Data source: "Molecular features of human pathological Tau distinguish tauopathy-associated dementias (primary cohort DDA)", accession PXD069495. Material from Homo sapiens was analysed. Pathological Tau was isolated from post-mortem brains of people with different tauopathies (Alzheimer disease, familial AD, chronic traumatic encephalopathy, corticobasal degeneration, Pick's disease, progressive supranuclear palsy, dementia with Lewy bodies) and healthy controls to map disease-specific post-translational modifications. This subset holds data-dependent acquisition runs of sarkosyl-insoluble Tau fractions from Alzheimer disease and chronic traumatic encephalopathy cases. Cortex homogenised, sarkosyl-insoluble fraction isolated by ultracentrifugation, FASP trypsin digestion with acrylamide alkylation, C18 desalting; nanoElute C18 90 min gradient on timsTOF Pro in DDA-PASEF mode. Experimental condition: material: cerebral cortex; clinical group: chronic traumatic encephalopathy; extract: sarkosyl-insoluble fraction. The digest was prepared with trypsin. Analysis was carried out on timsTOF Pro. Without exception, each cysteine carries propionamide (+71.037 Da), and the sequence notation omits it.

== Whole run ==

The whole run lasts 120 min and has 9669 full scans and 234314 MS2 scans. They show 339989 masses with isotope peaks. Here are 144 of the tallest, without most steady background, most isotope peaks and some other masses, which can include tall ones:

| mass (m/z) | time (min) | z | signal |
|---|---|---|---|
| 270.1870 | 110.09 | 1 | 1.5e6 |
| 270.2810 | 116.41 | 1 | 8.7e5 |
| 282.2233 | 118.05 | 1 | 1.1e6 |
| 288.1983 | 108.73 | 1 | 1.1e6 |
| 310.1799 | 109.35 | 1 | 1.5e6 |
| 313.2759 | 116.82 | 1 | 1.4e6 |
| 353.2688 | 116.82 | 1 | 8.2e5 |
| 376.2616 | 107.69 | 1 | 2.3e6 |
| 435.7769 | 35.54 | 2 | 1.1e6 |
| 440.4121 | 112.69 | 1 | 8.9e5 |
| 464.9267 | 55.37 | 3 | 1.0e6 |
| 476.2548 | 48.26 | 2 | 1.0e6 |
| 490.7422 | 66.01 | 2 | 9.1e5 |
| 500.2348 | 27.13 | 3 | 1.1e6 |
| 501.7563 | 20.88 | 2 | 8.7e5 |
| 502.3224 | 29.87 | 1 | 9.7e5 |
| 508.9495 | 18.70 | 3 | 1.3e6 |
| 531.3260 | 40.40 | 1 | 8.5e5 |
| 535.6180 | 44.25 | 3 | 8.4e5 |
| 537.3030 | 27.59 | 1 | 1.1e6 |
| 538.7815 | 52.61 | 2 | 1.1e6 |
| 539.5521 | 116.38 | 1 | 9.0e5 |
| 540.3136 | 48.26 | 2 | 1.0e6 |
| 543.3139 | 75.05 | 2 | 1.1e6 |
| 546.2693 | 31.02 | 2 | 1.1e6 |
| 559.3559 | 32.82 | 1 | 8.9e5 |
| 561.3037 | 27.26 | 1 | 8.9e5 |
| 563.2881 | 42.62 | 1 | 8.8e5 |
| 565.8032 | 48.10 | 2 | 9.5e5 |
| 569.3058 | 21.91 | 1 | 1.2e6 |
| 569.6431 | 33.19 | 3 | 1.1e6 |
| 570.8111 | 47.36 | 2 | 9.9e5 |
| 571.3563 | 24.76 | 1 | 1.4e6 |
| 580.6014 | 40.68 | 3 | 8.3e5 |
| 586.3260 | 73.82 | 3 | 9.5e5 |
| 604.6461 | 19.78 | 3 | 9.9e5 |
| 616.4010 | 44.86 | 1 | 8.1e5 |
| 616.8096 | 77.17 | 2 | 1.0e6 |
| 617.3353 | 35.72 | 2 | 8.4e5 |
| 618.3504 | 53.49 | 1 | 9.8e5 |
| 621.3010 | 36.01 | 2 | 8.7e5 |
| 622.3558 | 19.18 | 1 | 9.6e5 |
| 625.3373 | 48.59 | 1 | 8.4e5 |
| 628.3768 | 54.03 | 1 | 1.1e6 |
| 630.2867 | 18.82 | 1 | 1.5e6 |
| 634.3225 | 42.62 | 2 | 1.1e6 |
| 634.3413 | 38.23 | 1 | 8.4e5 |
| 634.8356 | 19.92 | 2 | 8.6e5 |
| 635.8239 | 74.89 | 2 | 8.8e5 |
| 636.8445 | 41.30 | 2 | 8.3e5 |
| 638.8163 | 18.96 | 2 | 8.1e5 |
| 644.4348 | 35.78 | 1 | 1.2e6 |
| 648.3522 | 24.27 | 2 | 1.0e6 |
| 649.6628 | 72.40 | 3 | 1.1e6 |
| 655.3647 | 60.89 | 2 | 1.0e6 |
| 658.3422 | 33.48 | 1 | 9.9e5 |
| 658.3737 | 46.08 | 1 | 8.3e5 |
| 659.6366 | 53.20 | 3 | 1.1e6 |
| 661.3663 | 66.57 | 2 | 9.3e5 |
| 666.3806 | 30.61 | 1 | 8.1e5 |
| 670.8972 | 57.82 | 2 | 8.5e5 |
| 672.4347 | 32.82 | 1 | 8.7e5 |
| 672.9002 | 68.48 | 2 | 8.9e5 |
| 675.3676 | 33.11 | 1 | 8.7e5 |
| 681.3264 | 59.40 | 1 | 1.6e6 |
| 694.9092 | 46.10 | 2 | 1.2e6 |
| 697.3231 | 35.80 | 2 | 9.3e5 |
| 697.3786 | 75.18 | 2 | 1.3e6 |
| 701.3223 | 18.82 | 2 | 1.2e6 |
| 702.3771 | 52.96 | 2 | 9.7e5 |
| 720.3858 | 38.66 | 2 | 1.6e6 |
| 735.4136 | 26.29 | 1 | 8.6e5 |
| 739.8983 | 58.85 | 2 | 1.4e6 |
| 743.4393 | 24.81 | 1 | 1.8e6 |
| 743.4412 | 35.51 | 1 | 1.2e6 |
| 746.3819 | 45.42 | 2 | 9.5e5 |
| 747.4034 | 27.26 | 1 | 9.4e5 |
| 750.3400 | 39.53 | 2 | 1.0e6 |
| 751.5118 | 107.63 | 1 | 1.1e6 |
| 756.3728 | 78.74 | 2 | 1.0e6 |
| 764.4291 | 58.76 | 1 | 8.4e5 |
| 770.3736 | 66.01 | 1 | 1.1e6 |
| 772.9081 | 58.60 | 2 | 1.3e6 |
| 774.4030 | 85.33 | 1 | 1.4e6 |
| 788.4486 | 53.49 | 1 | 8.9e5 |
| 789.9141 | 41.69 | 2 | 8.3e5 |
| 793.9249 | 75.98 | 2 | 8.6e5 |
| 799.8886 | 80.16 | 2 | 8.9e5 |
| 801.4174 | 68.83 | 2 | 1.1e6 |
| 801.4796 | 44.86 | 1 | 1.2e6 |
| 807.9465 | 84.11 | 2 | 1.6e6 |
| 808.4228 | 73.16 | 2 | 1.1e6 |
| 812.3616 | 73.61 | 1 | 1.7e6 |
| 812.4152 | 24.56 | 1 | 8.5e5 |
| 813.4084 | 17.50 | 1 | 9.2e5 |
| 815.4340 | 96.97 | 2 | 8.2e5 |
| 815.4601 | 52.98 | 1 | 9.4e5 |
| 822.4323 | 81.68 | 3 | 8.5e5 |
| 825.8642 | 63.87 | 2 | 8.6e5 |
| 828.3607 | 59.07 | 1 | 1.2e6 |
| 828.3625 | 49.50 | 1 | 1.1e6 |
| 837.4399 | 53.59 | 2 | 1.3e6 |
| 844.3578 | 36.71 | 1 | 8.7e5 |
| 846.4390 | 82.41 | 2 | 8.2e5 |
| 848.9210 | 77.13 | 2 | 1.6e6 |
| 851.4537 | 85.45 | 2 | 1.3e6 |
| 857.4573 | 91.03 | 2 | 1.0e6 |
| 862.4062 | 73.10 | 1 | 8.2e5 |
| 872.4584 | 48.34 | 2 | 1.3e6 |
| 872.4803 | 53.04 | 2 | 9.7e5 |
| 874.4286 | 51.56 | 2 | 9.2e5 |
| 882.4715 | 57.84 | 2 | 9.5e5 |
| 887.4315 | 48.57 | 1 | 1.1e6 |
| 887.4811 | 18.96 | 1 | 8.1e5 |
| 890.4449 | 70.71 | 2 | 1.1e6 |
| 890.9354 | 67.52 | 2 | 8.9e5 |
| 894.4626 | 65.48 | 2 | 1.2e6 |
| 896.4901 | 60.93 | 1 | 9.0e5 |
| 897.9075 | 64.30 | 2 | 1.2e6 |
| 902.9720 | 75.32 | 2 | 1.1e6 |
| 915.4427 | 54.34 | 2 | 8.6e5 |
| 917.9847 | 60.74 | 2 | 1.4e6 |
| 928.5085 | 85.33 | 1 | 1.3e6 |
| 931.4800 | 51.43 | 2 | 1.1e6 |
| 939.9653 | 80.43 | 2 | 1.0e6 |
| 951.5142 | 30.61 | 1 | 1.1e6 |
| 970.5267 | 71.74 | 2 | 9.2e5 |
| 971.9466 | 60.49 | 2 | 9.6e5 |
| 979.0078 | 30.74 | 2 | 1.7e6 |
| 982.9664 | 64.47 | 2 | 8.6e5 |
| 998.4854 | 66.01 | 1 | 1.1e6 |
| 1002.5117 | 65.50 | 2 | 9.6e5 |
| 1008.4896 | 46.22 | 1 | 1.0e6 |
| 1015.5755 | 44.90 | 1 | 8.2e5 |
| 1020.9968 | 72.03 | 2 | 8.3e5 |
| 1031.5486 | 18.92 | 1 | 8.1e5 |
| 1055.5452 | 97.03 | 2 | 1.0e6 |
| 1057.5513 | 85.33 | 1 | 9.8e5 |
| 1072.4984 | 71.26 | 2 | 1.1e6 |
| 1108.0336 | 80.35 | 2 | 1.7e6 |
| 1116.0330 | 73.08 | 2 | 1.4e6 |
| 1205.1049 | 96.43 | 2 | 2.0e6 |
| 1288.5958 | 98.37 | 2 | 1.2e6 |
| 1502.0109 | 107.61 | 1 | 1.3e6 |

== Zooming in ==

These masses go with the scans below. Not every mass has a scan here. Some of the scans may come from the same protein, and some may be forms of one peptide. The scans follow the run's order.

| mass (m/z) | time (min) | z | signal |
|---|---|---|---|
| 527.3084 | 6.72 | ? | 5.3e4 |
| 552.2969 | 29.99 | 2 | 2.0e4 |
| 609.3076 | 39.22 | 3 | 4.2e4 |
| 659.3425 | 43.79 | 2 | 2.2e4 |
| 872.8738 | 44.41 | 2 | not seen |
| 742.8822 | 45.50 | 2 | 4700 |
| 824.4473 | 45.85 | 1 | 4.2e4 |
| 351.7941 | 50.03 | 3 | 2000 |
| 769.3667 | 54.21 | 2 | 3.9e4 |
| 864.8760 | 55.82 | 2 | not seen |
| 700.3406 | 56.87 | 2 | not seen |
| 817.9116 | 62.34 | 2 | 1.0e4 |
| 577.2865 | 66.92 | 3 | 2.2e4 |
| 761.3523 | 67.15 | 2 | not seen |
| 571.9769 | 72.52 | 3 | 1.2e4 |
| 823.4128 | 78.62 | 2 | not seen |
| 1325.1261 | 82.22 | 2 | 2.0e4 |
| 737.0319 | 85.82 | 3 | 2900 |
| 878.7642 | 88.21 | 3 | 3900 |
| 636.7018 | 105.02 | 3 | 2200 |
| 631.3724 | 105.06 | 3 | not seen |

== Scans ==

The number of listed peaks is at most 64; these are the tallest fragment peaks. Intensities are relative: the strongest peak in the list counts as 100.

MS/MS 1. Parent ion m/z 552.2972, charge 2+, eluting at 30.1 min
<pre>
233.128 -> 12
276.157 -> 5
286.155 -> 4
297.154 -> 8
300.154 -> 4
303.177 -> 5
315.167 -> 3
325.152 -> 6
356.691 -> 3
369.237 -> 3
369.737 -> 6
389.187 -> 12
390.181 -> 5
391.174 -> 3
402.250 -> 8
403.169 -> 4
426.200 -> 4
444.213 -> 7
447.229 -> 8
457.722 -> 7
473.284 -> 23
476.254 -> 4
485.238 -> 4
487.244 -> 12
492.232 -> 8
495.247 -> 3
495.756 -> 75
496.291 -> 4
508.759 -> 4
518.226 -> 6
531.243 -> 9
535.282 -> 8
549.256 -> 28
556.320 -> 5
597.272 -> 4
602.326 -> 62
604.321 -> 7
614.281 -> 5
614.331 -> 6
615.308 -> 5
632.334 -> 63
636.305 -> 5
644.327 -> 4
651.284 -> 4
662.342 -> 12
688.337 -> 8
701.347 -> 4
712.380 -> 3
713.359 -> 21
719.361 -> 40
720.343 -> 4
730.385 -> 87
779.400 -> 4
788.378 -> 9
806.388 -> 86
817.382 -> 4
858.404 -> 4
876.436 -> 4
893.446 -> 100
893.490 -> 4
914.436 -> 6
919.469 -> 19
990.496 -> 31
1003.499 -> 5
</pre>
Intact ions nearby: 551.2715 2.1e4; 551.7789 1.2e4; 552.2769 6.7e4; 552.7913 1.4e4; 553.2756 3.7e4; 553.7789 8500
Proposed sequence: LPYQEAVQR
Conf.: confident
Interpreted peaks:
m/z 286.155: y(2)-NH3
m/z 300.154: internal-EAV
m/z 303.177: y(2)
m/z 356.691: y(6)-H2O²⁺
m/z 402.250: y(3)
m/z 447.229: y(7)²⁺
m/z 473.284: y(4)
m/z 485.238: b(4)-NH3
m/z 487.244: y(8)-NH3²⁺
m/z 495.756: y(8)²⁺
m/z 518.226: internal-PYQE
m/z 602.326: y(5)
m/z 614.281: b(5)-NH3
m/z 712.380: y(6)-H2O
m/z 713.359: y(6)-NH3
m/z 730.385: y(6)
m/z 893.446: y(7)
m/z 990.496: y(8)

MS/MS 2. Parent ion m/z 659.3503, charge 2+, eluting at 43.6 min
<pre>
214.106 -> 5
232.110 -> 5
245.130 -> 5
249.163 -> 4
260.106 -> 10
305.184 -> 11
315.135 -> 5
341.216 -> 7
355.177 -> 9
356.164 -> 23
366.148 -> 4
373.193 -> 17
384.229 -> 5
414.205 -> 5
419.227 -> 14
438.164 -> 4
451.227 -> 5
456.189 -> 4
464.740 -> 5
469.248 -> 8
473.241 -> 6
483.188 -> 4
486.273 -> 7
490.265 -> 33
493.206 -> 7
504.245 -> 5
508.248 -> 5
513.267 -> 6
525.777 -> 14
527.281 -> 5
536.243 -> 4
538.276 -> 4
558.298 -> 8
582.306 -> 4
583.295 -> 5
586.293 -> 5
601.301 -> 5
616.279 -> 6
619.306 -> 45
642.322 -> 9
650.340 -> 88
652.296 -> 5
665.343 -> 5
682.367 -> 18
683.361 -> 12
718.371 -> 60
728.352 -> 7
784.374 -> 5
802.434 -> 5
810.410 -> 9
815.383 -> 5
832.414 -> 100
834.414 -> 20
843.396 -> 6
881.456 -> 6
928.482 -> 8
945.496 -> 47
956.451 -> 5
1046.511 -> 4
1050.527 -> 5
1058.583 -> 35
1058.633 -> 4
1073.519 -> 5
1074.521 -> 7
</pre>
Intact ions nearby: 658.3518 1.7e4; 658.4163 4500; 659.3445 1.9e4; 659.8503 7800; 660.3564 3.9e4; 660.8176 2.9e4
Proposed sequence: QMLLNVEANSAK
Conf.: confident
Interpreted peaks:
m/z 232.110: a(2)
m/z 245.130: internal-ML
m/z 260.106: b(2)
m/z 305.184: y(3)
m/z 341.216: internal-LLN
m/z 355.177: b(3)-H2O
m/z 356.164: b(3)-NH3
m/z 373.193: b(3)
m/z 419.227: y(4)
m/z 464.740: y(9)-NH3²⁺
m/z 469.248: b(4)-NH3
m/z 473.241: y(5)-NH3
m/z 486.273: b(4)
m/z 490.265: y(5)
m/z 582.306: b(5)-H2O
m/z 583.295: b(5)-NH3
m/z 601.301: y(6)-H2O
m/z 619.306: y(6)
m/z 650.340: prec-H2O²⁺
m/z 682.367: b(6)-NH3
m/z 718.371: y(7)
m/z 810.410: b(7)-H2O
m/z 815.383: y(8)-NH3
m/z 832.414: y(8)
m/z 881.456: b(8)-H2O
m/z 928.482: y(9)-NH3
m/z 945.496: y(9)
m/z 1058.583: y(10)

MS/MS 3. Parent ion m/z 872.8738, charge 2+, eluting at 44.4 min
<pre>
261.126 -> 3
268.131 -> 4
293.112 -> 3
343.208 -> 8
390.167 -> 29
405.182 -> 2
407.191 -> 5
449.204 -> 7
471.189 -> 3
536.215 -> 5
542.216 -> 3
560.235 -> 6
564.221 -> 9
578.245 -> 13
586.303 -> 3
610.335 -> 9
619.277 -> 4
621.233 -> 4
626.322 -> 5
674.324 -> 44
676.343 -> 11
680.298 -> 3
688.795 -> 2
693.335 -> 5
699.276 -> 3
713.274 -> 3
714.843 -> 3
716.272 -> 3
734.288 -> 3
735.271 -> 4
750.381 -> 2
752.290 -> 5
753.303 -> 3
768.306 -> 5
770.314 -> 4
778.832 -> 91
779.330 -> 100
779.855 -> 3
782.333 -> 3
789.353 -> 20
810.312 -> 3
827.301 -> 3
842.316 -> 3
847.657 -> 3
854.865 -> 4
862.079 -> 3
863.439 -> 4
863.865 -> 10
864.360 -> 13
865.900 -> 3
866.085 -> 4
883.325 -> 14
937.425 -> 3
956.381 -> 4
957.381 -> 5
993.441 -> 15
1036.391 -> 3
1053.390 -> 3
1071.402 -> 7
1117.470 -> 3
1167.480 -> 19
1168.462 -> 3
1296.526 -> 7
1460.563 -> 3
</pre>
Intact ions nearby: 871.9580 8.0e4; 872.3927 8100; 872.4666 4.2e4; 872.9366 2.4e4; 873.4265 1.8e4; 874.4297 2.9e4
Proposed sequence: STPYECGFDPM[Oxidation]SPAR
Conf.: confident
Interpreted peaks:
m/z 268.131: b(3)-H2O
m/z 293.112: internal-YE
m/z 343.208: y(3)
m/z 390.167: internal-PYE
m/z 449.204: b(4)
m/z 560.235: b(5)-H2O
m/z 578.245: b(5)
m/z 621.233: internal-PYECG
m/z 674.324: y(6)
m/z 734.288: b(6)-H2O
m/z 752.290: b(6)
m/z 770.314: y(13)-NH3²⁺
m/z 778.832: y(13)²⁺
m/z 779.330: y(13)²⁺ iso1
m/z 789.353: y(7)
m/z 863.865: prec-H2O²⁺
m/z 864.360: prec-NH3²⁺
m/z 956.381: b(8)
m/z 957.381: b(8) iso1
m/z 993.441: y(9)
m/z 1053.390: b(9)-H2O
m/z 1071.402: b(9)
m/z 1167.480: y(10)
m/z 1168.462: b(10)
m/z 1296.526: y(11)

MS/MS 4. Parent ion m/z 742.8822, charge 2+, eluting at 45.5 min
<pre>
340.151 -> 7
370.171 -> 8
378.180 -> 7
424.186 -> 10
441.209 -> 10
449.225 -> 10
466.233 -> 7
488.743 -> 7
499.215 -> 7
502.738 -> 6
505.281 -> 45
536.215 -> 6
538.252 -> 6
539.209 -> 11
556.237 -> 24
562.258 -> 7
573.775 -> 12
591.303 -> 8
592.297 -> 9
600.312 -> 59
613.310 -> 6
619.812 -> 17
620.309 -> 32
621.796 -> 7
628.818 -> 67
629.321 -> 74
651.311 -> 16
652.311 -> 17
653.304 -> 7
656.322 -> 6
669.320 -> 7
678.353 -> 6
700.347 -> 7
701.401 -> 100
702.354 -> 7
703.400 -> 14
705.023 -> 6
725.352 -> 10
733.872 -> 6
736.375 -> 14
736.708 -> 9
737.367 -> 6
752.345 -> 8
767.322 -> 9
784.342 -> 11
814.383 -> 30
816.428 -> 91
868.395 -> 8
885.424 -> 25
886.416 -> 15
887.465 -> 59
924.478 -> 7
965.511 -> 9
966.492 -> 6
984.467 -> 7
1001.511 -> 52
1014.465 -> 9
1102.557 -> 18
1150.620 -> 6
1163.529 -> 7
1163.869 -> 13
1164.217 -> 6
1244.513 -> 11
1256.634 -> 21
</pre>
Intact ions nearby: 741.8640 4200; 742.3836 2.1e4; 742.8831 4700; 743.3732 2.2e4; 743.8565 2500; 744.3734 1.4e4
Proposed sequence: EVGPTNADPVCLAK
Conf.: confident
Interpreted peaks:
m/z 370.171: internal-GPTN
m/z 466.233: b(5)-H2O
m/z 499.215: internal-PTNAD
m/z 505.281: y(4)
m/z 591.303: y(11)-H2O²⁺
m/z 600.312: y(11)²⁺
m/z 619.812: y(12)-H2O²⁺
m/z 620.309: y(12)-NH3²⁺
m/z 628.818: y(12)²⁺
m/z 629.321: y(12)²⁺ iso1
m/z 651.311: b(7)-H2O
m/z 669.320: b(7)
m/z 678.353: y(13)²⁺
m/z 701.401: y(6)
m/z 733.872: prec-H2O²⁺
m/z 767.322: b(8)-NH3
m/z 784.342: b(8)
m/z 816.428: y(7)
m/z 887.465: y(8)
m/z 1001.511: y(9)
m/z 1102.557: y(10)
m/z 1256.634: y(12)

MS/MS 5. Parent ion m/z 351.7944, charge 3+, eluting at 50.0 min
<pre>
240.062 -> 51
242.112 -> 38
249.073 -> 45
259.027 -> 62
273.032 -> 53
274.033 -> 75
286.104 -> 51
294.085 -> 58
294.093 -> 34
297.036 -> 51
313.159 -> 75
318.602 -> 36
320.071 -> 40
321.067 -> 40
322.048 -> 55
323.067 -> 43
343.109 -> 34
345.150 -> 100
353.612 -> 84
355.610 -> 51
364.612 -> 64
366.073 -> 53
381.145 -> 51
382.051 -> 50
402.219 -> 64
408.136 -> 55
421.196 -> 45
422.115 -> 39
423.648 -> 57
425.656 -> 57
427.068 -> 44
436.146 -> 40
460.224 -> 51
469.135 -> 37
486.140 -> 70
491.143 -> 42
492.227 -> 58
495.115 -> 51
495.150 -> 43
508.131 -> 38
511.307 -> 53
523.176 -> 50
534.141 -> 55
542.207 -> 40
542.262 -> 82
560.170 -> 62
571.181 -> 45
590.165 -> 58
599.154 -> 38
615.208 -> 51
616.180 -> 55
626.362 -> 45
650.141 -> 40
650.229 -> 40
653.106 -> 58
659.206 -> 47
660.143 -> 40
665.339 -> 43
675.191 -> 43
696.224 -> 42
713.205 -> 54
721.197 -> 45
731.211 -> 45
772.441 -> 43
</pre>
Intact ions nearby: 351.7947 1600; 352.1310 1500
Proposed sequence: no reliable match

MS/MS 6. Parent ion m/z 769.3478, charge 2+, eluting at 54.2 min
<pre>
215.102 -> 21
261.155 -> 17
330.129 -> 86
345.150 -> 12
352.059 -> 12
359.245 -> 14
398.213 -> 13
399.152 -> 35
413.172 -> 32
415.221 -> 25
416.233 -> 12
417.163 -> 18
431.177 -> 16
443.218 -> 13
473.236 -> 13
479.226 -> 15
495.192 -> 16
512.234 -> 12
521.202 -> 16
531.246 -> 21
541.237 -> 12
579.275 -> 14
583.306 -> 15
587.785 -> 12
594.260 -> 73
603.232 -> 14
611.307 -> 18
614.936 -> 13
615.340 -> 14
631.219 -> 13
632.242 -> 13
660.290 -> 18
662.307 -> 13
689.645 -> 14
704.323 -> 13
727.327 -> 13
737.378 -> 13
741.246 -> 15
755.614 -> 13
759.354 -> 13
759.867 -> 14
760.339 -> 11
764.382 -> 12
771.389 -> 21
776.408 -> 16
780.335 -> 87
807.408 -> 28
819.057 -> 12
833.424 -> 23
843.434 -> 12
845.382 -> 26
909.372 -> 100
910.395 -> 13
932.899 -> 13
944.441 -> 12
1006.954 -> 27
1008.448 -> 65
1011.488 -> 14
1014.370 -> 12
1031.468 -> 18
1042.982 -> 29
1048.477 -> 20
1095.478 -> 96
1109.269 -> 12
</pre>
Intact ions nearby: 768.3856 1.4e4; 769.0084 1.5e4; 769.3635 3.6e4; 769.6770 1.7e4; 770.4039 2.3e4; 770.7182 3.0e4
Proposed sequence: VDDLSVEWDAM[Oxidation]GGK
Conf.: confident
Interpreted peaks:
m/z 215.102: b(2)
m/z 261.155: y(3)
m/z 330.129: b(3)
m/z 415.221: a(4)
m/z 431.177: internal-DDLS
m/z 443.218: b(4)
m/z 479.226: y(5)
m/z 512.234: b(5)-H2O
m/z 594.260: y(6)
m/z 611.307: b(6)-H2O
m/z 662.307: y(12)²⁺
m/z 760.339: prec-H2O²⁺
m/z 780.335: y(7)
m/z 845.382: y(8)-CH4SO
m/z 909.372: y(8)
m/z 944.441: b(8)
m/z 1008.448: y(9)
m/z 1095.478: y(10)

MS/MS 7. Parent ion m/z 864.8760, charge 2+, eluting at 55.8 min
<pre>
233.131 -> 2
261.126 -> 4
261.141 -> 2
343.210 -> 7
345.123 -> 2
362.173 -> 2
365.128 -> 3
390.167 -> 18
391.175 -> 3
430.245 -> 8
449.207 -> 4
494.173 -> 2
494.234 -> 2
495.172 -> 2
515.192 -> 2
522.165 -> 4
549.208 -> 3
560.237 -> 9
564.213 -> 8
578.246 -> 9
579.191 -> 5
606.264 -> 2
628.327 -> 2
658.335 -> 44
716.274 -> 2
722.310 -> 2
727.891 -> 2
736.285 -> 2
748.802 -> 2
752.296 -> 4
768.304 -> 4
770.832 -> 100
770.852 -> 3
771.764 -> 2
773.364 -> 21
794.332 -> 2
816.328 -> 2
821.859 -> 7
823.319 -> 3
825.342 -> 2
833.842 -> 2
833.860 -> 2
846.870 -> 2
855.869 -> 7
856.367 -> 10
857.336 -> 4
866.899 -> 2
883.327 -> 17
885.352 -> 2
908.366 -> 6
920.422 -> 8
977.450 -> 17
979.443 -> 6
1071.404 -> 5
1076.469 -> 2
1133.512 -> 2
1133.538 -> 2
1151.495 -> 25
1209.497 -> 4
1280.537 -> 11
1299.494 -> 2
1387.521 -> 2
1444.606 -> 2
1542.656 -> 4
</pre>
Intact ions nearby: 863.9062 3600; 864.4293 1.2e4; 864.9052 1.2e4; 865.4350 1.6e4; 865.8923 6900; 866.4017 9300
Relative to scan 3, this peptide measures about 16.00 Da lighter. Shared peaks include scan 3's b(4), b(5), b(6), b(9) and y(3). Shifted by that mass: scan 3's y(6) to 658.335, y(7) to 773.364, y(9) to 977.450, y(10) to 1151.495, y(11) to 1280.537.
Proposed sequence: STPYECGFDPMSPAR
Conf.: confident
Interpreted peaks:
m/z 343.210: y(3)
m/z 362.173: internal-TPY
m/z 390.167: internal-PYE
m/z 430.245: y(4)
m/z 449.207: b(4)
m/z 494.173: internal-CGFD
m/z 560.237: b(5)-H2O
m/z 564.213: internal-PYEC
m/z 578.246: b(5)
m/z 658.335: y(6)
m/z 722.310: y(12)²⁺
m/z 752.296: b(6)
m/z 768.304: internal-PYECGF
m/z 770.832: y(13)²⁺
m/z 773.364: y(7)
m/z 855.869: prec-H2O²⁺
m/z 856.367: prec-NH3²⁺
m/z 920.422: y(8)
m/z 977.450: y(9)
m/z 1071.404: b(9)
m/z 1151.495: y(10)
m/z 1280.537: y(11)
m/z 1299.494: b(11)

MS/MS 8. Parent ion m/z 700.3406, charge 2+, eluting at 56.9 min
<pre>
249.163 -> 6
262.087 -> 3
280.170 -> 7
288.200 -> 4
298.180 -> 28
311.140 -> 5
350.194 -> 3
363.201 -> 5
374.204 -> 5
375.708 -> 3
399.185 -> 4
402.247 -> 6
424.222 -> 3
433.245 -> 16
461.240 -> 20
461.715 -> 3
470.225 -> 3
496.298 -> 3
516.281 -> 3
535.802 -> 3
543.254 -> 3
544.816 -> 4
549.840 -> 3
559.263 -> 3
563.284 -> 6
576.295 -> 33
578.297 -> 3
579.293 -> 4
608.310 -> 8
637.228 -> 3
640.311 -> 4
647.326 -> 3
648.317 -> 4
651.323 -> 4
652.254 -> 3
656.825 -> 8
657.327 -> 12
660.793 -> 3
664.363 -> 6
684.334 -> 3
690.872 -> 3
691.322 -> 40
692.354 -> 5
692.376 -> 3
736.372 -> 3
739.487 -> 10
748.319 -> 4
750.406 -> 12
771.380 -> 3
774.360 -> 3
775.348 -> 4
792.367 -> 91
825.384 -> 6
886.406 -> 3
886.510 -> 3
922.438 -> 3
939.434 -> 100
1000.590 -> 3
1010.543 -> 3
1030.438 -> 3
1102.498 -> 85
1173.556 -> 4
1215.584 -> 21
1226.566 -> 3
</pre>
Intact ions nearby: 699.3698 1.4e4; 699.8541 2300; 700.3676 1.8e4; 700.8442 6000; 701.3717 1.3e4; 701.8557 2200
Proposed sequence: SPLYFTDCNLR
Conf.: confident
Interpreted peaks:
m/z 280.170: b(3)-H2O
m/z 288.200: y(2)
m/z 298.180: b(3)
m/z 311.140: internal-YF
m/z 402.247: y(3)
m/z 424.222: internal-LYF
m/z 433.245: a(4)
m/z 461.240: b(4)
m/z 461.715: y(7)-NH3²⁺
m/z 470.225: y(7)²⁺
m/z 559.263: y(4)-NH3
m/z 576.295: y(4)
m/z 608.310: b(5)
m/z 648.317: y(10)-NH3²⁺
m/z 656.825: y(10)²⁺
m/z 657.327: y(10)²⁺ iso1
m/z 691.322: y(5)
m/z 774.360: y(6)-H2O
m/z 775.348: y(6)-NH3
m/z 792.367: y(6)
m/z 939.434: y(7)
m/z 1102.498: y(8)
m/z 1215.584: y(9)

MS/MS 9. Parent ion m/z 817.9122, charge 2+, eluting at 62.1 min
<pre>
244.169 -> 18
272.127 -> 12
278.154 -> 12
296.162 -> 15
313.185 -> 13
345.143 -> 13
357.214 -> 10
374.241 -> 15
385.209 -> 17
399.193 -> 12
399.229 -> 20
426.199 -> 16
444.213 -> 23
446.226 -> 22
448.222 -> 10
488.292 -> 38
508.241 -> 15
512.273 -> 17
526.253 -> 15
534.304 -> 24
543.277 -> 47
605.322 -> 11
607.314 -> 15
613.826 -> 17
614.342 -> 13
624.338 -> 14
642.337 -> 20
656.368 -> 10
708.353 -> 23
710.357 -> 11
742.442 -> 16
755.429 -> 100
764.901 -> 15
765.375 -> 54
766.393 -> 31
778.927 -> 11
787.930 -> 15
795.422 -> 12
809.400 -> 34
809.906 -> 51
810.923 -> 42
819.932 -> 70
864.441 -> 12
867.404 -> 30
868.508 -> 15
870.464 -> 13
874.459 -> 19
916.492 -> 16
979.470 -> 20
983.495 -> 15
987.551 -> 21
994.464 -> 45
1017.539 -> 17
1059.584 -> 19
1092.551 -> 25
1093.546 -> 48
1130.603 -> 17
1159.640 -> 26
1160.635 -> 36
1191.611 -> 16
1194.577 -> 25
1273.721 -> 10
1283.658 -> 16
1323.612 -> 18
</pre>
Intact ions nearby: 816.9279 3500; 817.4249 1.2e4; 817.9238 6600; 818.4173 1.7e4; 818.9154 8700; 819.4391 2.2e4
Proposed sequence: SQEVVLDVGCPYVR
Conf.: confident
Interpreted peaks:
m/z 272.127: internal-DVG
m/z 345.143: b(3)
m/z 385.209: internal-LDVG
m/z 426.199: b(4)-H2O
m/z 444.213: b(4)
m/z 526.253: b(5)-NH3
m/z 534.304: y(4)
m/z 543.277: b(5)
m/z 656.368: b(6)
m/z 708.353: y(5)
m/z 710.357: y(12)²⁺
m/z 765.375: y(6)
m/z 809.400: prec-NH3²⁺
m/z 809.906: prec-NH3²⁺ iso1
m/z 864.441: y(7)
m/z 870.464: b(8)
m/z 979.470: y(8)
m/z 1092.551: y(9)
m/z 1191.611: y(10)

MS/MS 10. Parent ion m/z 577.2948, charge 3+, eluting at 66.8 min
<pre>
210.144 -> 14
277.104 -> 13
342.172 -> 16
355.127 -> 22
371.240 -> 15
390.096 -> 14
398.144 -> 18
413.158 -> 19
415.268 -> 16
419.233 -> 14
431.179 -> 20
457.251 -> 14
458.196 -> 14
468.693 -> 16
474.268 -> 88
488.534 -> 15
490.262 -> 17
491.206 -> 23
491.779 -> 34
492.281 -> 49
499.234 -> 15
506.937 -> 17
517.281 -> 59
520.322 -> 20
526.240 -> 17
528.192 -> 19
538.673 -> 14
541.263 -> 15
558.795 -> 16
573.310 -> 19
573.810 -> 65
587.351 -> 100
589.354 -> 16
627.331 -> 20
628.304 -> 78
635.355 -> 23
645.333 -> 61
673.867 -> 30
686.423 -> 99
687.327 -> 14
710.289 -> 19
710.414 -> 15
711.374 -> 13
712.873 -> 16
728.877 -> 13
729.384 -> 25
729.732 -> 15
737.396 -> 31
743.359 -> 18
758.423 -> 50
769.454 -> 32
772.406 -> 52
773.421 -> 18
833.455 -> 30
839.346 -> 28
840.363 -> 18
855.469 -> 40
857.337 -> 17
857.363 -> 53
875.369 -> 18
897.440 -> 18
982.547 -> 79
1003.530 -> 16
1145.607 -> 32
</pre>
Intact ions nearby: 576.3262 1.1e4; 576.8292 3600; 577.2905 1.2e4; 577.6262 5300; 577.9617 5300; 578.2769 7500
Proposed sequence: LKEDQPWM[Oxidation]VIEGIR
Conf.: probable
Interpreted peaks:
m/z 474.268: y(4)
m/z 558.795: y(9)²⁺
m/z 587.351: y(5)
m/z 686.423: y(6)
m/z 711.374: b(6)
m/z 769.454: y(7)-CH4SO
m/z 833.455: y(7)
m/z 897.440: b(7)

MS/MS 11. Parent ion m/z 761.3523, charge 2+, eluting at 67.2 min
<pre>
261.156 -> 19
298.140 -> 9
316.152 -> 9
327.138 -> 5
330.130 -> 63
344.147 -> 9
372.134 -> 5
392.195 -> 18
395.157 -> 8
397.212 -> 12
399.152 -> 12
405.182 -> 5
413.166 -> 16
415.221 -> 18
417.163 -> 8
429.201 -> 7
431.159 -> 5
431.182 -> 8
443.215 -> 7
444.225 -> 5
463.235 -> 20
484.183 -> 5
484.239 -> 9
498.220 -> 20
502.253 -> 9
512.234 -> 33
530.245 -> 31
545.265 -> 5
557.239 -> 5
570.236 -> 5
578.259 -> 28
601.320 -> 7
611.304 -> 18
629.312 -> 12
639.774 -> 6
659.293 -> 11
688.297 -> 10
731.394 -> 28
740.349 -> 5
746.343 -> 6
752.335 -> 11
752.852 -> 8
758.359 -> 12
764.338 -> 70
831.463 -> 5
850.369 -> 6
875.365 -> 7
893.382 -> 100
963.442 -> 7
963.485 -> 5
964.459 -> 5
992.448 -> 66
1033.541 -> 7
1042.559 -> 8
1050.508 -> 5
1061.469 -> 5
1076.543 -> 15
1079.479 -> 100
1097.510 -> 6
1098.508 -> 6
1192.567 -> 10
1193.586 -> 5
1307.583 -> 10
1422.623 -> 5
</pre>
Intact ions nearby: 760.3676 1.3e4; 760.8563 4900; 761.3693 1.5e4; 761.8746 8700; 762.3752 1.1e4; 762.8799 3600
Relative to scan 6, this peptide measures about 15.99 Da lighter. Shared peaks include scan 6's b(3), b(4) and y(3). Moved by the same mass: that scan's y(5) to 463.235, y(6) to 578.259, y(7) to 764.338, y(8) to 893.382, y(9) to 992.448.
Proposed sequence: VDDLSVEWDAMGGK
Conf.: confident
Interpreted peaks:
m/z 261.156: y(3)
m/z 298.140: internal-DLS-H2O
m/z 316.152: internal-DLS
m/z 330.130: b(3)
m/z 344.147: internal-DDL
m/z 392.195: y(4)
m/z 415.221: a(4)
m/z 431.159: internal-EWD
m/z 443.215: b(4)
m/z 463.235: y(5)
m/z 502.253: a(5)
m/z 512.234: b(5)-H2O
m/z 530.245: b(5)
m/z 578.259: y(6)
m/z 601.320: a(6)
m/z 611.304: b(6)-H2O
m/z 629.312: b(6)
m/z 740.349: b(7)-H2O
m/z 752.335: prec-H2O²⁺
m/z 758.359: b(7)
m/z 764.338: y(7)
m/z 875.365: y(8)-H2O
m/z 893.382: y(8)
m/z 992.448: y(9)
m/z 1061.469: y(10)-H2O
m/z 1079.479: y(10)
m/z 1192.567: y(11)
m/z 1307.583: y(12)
m/z 1422.623: y(13)

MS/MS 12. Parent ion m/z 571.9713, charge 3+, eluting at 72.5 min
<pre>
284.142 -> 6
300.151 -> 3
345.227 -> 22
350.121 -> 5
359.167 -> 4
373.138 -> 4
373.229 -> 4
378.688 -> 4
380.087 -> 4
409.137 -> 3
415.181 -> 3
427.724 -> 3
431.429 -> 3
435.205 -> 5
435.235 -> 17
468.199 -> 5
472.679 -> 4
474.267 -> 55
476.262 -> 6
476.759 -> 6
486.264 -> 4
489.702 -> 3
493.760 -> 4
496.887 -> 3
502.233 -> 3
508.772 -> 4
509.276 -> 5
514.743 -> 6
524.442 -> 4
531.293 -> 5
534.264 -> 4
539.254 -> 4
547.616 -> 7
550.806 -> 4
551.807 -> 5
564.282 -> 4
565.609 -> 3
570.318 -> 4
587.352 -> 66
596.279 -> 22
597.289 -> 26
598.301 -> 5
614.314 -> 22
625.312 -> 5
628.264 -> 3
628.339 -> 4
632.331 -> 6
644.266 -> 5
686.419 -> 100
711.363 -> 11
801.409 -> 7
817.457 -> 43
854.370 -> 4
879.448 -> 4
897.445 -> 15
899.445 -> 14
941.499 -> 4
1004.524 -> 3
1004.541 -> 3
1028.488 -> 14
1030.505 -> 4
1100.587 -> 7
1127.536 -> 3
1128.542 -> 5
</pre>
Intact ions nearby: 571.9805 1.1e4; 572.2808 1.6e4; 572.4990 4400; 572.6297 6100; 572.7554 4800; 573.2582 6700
Relative to scan 10, this peptide measures about 15.97 Da lighter. The peaks in common include that scan's b(6), b(7), y(4), y(5) and y(6). Shifted by that mass, divided by the ion's charge: scan 10's y(9)²⁺ to 550.806.
Proposed sequence: LKEDQPWMVIEGIR
Conf.: confident
Interpreted peaks:
m/z 284.142: internal-PW
m/z 345.227: y(3)
m/z 373.138: internal-EDQ
m/z 415.181: internal-PWM
m/z 474.267: y(4)
m/z 486.264: b(4)
m/z 493.760: y(8)-NH3²⁺
m/z 514.743: b(8)²⁺
m/z 550.806: y(9)²⁺
m/z 564.282: b(9)²⁺
m/z 570.318: y(5)-NH3
m/z 587.352: y(5)
m/z 597.289: b(5)-NH3
m/z 614.314: b(5)
m/z 686.419: y(6)
m/z 711.363: b(6)
m/z 817.457: y(7)
m/z 879.448: b(7)-H2O
m/z 897.445: b(7)
m/z 1028.488: b(8)
m/z 1100.587: y(9)
m/z 1127.536: b(9)

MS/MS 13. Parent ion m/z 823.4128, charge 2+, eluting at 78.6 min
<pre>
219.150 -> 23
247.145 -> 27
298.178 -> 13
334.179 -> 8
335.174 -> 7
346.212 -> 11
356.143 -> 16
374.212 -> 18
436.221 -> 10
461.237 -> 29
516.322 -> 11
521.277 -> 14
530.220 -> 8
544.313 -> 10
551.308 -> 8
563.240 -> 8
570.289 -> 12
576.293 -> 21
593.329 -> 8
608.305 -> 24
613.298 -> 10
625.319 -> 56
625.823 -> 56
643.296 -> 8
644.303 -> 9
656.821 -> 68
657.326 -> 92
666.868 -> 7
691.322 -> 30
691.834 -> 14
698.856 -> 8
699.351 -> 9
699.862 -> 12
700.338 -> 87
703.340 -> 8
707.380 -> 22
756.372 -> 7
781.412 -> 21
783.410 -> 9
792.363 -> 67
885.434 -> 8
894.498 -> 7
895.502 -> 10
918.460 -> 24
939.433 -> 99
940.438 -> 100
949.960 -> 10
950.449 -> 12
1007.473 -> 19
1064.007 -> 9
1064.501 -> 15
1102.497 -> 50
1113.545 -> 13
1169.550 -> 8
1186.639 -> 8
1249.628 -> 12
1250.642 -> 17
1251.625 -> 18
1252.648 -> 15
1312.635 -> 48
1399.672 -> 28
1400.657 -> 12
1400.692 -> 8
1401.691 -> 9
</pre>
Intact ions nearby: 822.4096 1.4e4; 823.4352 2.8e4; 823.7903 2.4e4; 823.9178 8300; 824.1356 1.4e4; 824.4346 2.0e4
Against scan 8, this peptide measures about 246.14 Da heavier. Recurring here: scan 8's y(4), y(5), y(6), y(7), y(8) and y(10)²⁺. Moved by the same mass: that scan's b(3) to 544.313 (b(5) here), b(4) to 707.380 (b(6) here).
Proposed sequence: FVSPLYFTDCNLR
Conf.: confident
Interpreted peaks:
m/z 219.150: a(2)
m/z 247.145: b(2)
m/z 298.178: internal-SPL
m/z 334.179: b(3)
m/z 461.237: internal-SPLY
m/z 516.322: a(5)
m/z 521.277: internal-PLYF
m/z 544.313: b(5)
m/z 576.293: y(4)
m/z 608.305: y(9)²⁺
m/z 656.821: y(10)²⁺
m/z 657.326: y(10)²⁺ iso1
m/z 691.322: y(5)
m/z 691.834: y(11)-NH3²⁺
m/z 700.338: y(11)²⁺
m/z 707.380: b(6)
m/z 792.363: y(6)
m/z 939.433: y(7)
m/z 940.438: y(7) iso1
m/z 1102.497: y(8)
m/z 1312.635: y(10)
m/z 1399.672: y(11)

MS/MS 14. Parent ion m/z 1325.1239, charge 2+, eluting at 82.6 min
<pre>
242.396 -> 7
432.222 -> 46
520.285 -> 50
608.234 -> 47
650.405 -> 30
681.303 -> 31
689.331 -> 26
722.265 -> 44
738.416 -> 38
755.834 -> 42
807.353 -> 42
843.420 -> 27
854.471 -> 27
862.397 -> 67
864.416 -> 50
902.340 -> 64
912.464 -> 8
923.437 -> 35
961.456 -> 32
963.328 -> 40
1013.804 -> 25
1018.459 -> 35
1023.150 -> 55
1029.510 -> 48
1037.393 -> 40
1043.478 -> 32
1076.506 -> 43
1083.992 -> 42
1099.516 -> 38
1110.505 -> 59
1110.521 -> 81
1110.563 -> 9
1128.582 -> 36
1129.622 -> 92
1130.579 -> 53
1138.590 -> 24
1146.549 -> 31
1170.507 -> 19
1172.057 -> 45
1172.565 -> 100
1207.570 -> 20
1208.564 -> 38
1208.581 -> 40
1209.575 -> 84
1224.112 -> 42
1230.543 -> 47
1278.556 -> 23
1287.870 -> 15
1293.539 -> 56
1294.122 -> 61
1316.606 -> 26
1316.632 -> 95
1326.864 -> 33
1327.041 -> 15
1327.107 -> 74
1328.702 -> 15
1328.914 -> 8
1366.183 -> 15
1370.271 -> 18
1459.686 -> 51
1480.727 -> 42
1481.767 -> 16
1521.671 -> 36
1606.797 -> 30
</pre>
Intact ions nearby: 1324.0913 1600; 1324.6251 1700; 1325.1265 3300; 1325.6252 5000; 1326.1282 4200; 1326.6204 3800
Proposed sequence: GQFVPVGGTWVEMDGNLPSGEAM[Oxidation]VR
Conf.: probable
Interpreted peaks:
m/z 432.222: b(4)
m/z 843.420: b(9)
m/z 862.397: y(8)
m/z 1029.510: b(10)
m/z 1110.563: b(11)-H2O
m/z 1128.582: b(11)
m/z 1146.549: y(11)
m/z 1316.606: prec-NH3²⁺
m/z 1521.671: y(14)

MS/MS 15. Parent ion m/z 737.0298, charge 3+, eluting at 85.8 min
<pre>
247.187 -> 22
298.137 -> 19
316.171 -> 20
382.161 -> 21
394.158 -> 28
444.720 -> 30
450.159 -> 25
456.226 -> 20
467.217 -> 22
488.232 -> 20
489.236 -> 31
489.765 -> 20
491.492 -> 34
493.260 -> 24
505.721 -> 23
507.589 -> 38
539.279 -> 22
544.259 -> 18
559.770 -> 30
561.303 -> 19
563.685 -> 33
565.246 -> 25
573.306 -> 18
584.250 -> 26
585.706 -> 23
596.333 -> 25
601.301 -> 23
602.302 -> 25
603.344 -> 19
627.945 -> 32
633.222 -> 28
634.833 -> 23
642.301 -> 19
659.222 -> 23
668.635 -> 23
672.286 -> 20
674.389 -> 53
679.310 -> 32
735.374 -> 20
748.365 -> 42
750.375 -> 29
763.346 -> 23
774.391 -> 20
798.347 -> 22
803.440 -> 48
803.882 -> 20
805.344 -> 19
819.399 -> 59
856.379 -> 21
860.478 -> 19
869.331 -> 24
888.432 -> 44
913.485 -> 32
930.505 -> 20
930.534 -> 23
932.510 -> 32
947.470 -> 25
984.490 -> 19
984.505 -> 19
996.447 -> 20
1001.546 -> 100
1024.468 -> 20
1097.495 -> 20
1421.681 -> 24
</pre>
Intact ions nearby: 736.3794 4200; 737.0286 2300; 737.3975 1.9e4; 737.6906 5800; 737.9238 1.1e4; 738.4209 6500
Proposed sequence: NPEFIFACSQAQQLEWVK
Conf.: probable
Interpreted peaks:
m/z 561.303: y(4)
m/z 573.306: a(5)
m/z 601.301: b(5)
m/z 674.389: y(5)
m/z 748.365: b(6)
m/z 819.399: b(7)
m/z 913.485: y(7)-NH3
m/z 930.505: y(7)
m/z 984.505: y(8)-NH3
m/z 1001.546: y(8)

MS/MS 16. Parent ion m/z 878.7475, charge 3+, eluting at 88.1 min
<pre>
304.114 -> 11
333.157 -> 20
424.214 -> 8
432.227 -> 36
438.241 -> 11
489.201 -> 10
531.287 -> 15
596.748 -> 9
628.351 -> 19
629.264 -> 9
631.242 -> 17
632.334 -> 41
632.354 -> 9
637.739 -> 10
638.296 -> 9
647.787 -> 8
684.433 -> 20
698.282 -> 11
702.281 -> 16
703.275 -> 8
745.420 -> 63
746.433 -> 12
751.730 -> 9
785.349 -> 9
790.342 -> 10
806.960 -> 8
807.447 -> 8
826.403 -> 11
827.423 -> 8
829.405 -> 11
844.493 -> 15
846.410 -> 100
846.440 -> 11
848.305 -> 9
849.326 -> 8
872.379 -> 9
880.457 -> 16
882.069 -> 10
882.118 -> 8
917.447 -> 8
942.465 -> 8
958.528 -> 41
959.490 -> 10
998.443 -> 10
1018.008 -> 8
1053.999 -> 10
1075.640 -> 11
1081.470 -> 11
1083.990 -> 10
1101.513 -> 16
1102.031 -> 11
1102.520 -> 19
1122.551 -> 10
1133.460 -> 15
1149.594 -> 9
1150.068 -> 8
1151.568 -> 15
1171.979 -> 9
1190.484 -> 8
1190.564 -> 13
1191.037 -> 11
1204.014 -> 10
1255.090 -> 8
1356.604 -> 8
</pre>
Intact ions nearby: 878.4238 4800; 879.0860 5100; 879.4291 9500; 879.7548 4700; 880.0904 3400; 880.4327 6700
Proposed sequence: GQFVPVGGTWVEMDGN[Deamidated]LPSGEAMVR
Conf.: unlikely
Next best: GQFVPVGGTWVEMDGNLPSGEAMVR via the M+1 peak (unlikely)
Either deamidation, or the instrument picked a heavier isotope.
Interpreted peaks under the best match:
m/z 333.157: b(3)
m/z 432.227: b(4)
m/z 628.351: b(6)
m/z 826.403: b(9)-NH3
m/z 829.405: y(8)-NH3
m/z 846.410: y(8)
m/z 942.465: y(9)-NH3
m/z 959.490: y(9)
m/z 1102.031: y(21)²⁺
m/z 1151.568: y(22)²⁺

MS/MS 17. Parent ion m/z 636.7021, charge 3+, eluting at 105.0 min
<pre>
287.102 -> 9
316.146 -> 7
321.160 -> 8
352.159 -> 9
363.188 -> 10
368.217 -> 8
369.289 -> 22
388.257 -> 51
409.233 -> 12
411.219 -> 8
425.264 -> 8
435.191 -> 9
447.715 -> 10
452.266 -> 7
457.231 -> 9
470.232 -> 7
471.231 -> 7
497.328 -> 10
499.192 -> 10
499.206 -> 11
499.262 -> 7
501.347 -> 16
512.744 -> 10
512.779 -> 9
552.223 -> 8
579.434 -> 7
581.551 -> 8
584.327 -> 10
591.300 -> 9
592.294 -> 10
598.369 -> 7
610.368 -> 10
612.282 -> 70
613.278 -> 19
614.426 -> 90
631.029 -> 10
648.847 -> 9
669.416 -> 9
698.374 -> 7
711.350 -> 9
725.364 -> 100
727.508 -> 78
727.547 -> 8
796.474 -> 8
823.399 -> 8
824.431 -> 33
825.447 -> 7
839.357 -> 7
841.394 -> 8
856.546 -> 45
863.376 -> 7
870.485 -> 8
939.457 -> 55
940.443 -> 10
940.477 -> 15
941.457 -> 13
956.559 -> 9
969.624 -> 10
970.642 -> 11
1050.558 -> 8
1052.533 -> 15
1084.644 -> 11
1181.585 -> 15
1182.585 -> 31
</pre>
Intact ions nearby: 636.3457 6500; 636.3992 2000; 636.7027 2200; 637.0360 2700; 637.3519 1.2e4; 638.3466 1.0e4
Proposed sequence: DVHM[Oxidation]LLVDLELLLGIAK
Conf.: confident
Interpreted peaks:
m/z 352.159: b(3)
m/z 363.188: b(6)²⁺
m/z 388.257: y(4)
m/z 457.231: internal-VDLE
m/z 470.232: b(8)²⁺
m/z 499.192: b(4)
m/z 501.347: y(5)
m/z 591.300: b(10)²⁺
m/z 612.282: b(5)
m/z 614.426: y(6)
m/z 631.029: prec-NH3³⁺
m/z 725.364: b(6)
m/z 727.508: y(7)
m/z 824.431: b(7)
m/z 856.546: y(8)
m/z 939.457: b(8)
m/z 969.624: y(9)
m/z 1052.533: b(9)
m/z 1084.644: y(10)
m/z 1181.585: b(10)

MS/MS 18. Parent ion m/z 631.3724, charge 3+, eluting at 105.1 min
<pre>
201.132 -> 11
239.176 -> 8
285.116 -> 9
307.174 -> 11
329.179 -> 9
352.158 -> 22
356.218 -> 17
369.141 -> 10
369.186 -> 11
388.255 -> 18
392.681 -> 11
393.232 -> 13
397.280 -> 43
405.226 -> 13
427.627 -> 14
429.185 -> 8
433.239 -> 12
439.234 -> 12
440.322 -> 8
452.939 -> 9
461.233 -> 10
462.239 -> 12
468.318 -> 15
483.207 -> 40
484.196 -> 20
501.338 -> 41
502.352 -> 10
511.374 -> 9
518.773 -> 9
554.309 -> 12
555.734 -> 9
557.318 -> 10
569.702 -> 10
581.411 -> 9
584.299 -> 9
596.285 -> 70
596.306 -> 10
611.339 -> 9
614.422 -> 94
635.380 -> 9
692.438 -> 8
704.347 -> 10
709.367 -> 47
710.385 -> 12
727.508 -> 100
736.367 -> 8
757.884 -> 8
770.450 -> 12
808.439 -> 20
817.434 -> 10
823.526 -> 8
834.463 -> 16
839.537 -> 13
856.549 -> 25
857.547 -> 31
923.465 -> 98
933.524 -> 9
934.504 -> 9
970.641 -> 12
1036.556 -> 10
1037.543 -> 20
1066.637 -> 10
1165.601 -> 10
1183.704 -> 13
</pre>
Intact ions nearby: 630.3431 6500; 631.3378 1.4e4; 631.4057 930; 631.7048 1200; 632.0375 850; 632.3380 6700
Relative to scan 17, the neutral mass is about 15.99 Da lighter. Shared peaks include scan 17's b(3), y(4), y(5), y(6), y(7) and y(8). Moved by the same mass: that scan's b(4) to 483.207, b(5) to 596.285, b(6) to 709.367, b(7) to 808.439, b(8) to 923.465.
Proposed sequence: DVHMLLVDLELLLGIAK
Conf.: confident
Interpreted peaks:
m/z 352.158: b(3)
m/z 356.218: internal-LEL
m/z 388.255: y(4)
m/z 397.280: internal-LLLG
m/z 462.239: b(8)²⁺
m/z 483.207: b(4)
m/z 501.338: y(5)
m/z 518.773: b(9)²⁺
m/z 596.285: b(5)
m/z 614.422: y(6)
m/z 709.367: b(6)
m/z 727.508: y(7)
m/z 808.439: b(7)
m/z 856.549: y(8)
m/z 923.465: b(8)
m/z 1036.556: b(9)
m/z 1066.637: y(10)-H2O
m/z 1165.601: b(10)

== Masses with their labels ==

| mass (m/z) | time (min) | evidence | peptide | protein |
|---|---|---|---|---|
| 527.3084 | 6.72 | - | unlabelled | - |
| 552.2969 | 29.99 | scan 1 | LPYQEAVQR | MAN2C1 |
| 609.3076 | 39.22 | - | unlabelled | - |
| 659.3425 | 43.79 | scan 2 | QMLLNVEANSAK | FSD1 |
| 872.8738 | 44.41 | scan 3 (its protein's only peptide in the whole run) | STPYECGFDPM[Oxidation]SPAR | MT-ND3 (rests on one peptide) |
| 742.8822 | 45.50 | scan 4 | EVGPTNADPVCLAK | CP |
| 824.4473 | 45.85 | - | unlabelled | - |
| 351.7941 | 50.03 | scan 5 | unlabelled | - |
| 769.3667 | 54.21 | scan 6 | VDDLSVEWDAM[Oxidation]GGK | FSD1 |
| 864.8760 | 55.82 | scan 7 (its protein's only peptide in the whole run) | STPYECGFDPMSPAR | MT-ND3 (rests on one peptide) |
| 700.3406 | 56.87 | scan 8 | SPLYFTDCNLR | MAN2C1 |
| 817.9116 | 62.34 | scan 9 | SQEVVLDVGCPYVR | MAN2C1 |
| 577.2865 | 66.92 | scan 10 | LKEDQPWM[Oxidation]VIEGIR | FSD1 |
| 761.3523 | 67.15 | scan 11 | VDDLSVEWDAMGGK | FSD1 |
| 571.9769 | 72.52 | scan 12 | LKEDQPWMVIEGIR | FSD1 |
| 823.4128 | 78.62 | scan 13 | FVSPLYFTDCNLR | MAN2C1 |
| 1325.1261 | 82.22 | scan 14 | GQFVPVGGTWVEMDGNLPSGEAM[Oxidation]VR | MAN2C1 |
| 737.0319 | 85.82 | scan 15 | NPEFIFACSQAQQLEWVK | MAN2C1 |
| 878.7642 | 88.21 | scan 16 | GQFVPVGGTWVEMDGN[Deamidated]LPSGEAMVR (only a guess) | MAN2C1, if the peptide is right |
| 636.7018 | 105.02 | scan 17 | DVHM[Oxidation]LLVDLELLLGIAK | MAN2C1 |
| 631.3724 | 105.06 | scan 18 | DVHMLLVDLELLLGIAK | MAN2C1 |

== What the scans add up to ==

- Scans 1, 8, 9, 13, 14, 15, 17 and 18: 7 peptides of Alpha-mannosidase 2C1 (MAN2C1, Q9NTJ4). These scans cover residues 20-32, 54-62, 184-200, 290-307, 324-348 and 784-797 of its 1040 residues. Scan 16 may belong here too.
- Scans 2, 6, 10, 11 and 12: 3 peptides of Fibronectin type III and SPRY domain-containing protein 1 (FSD1, Q9BTV5). These scans cover residues 31-42, 213-226 and 283-296 of its 496 residues.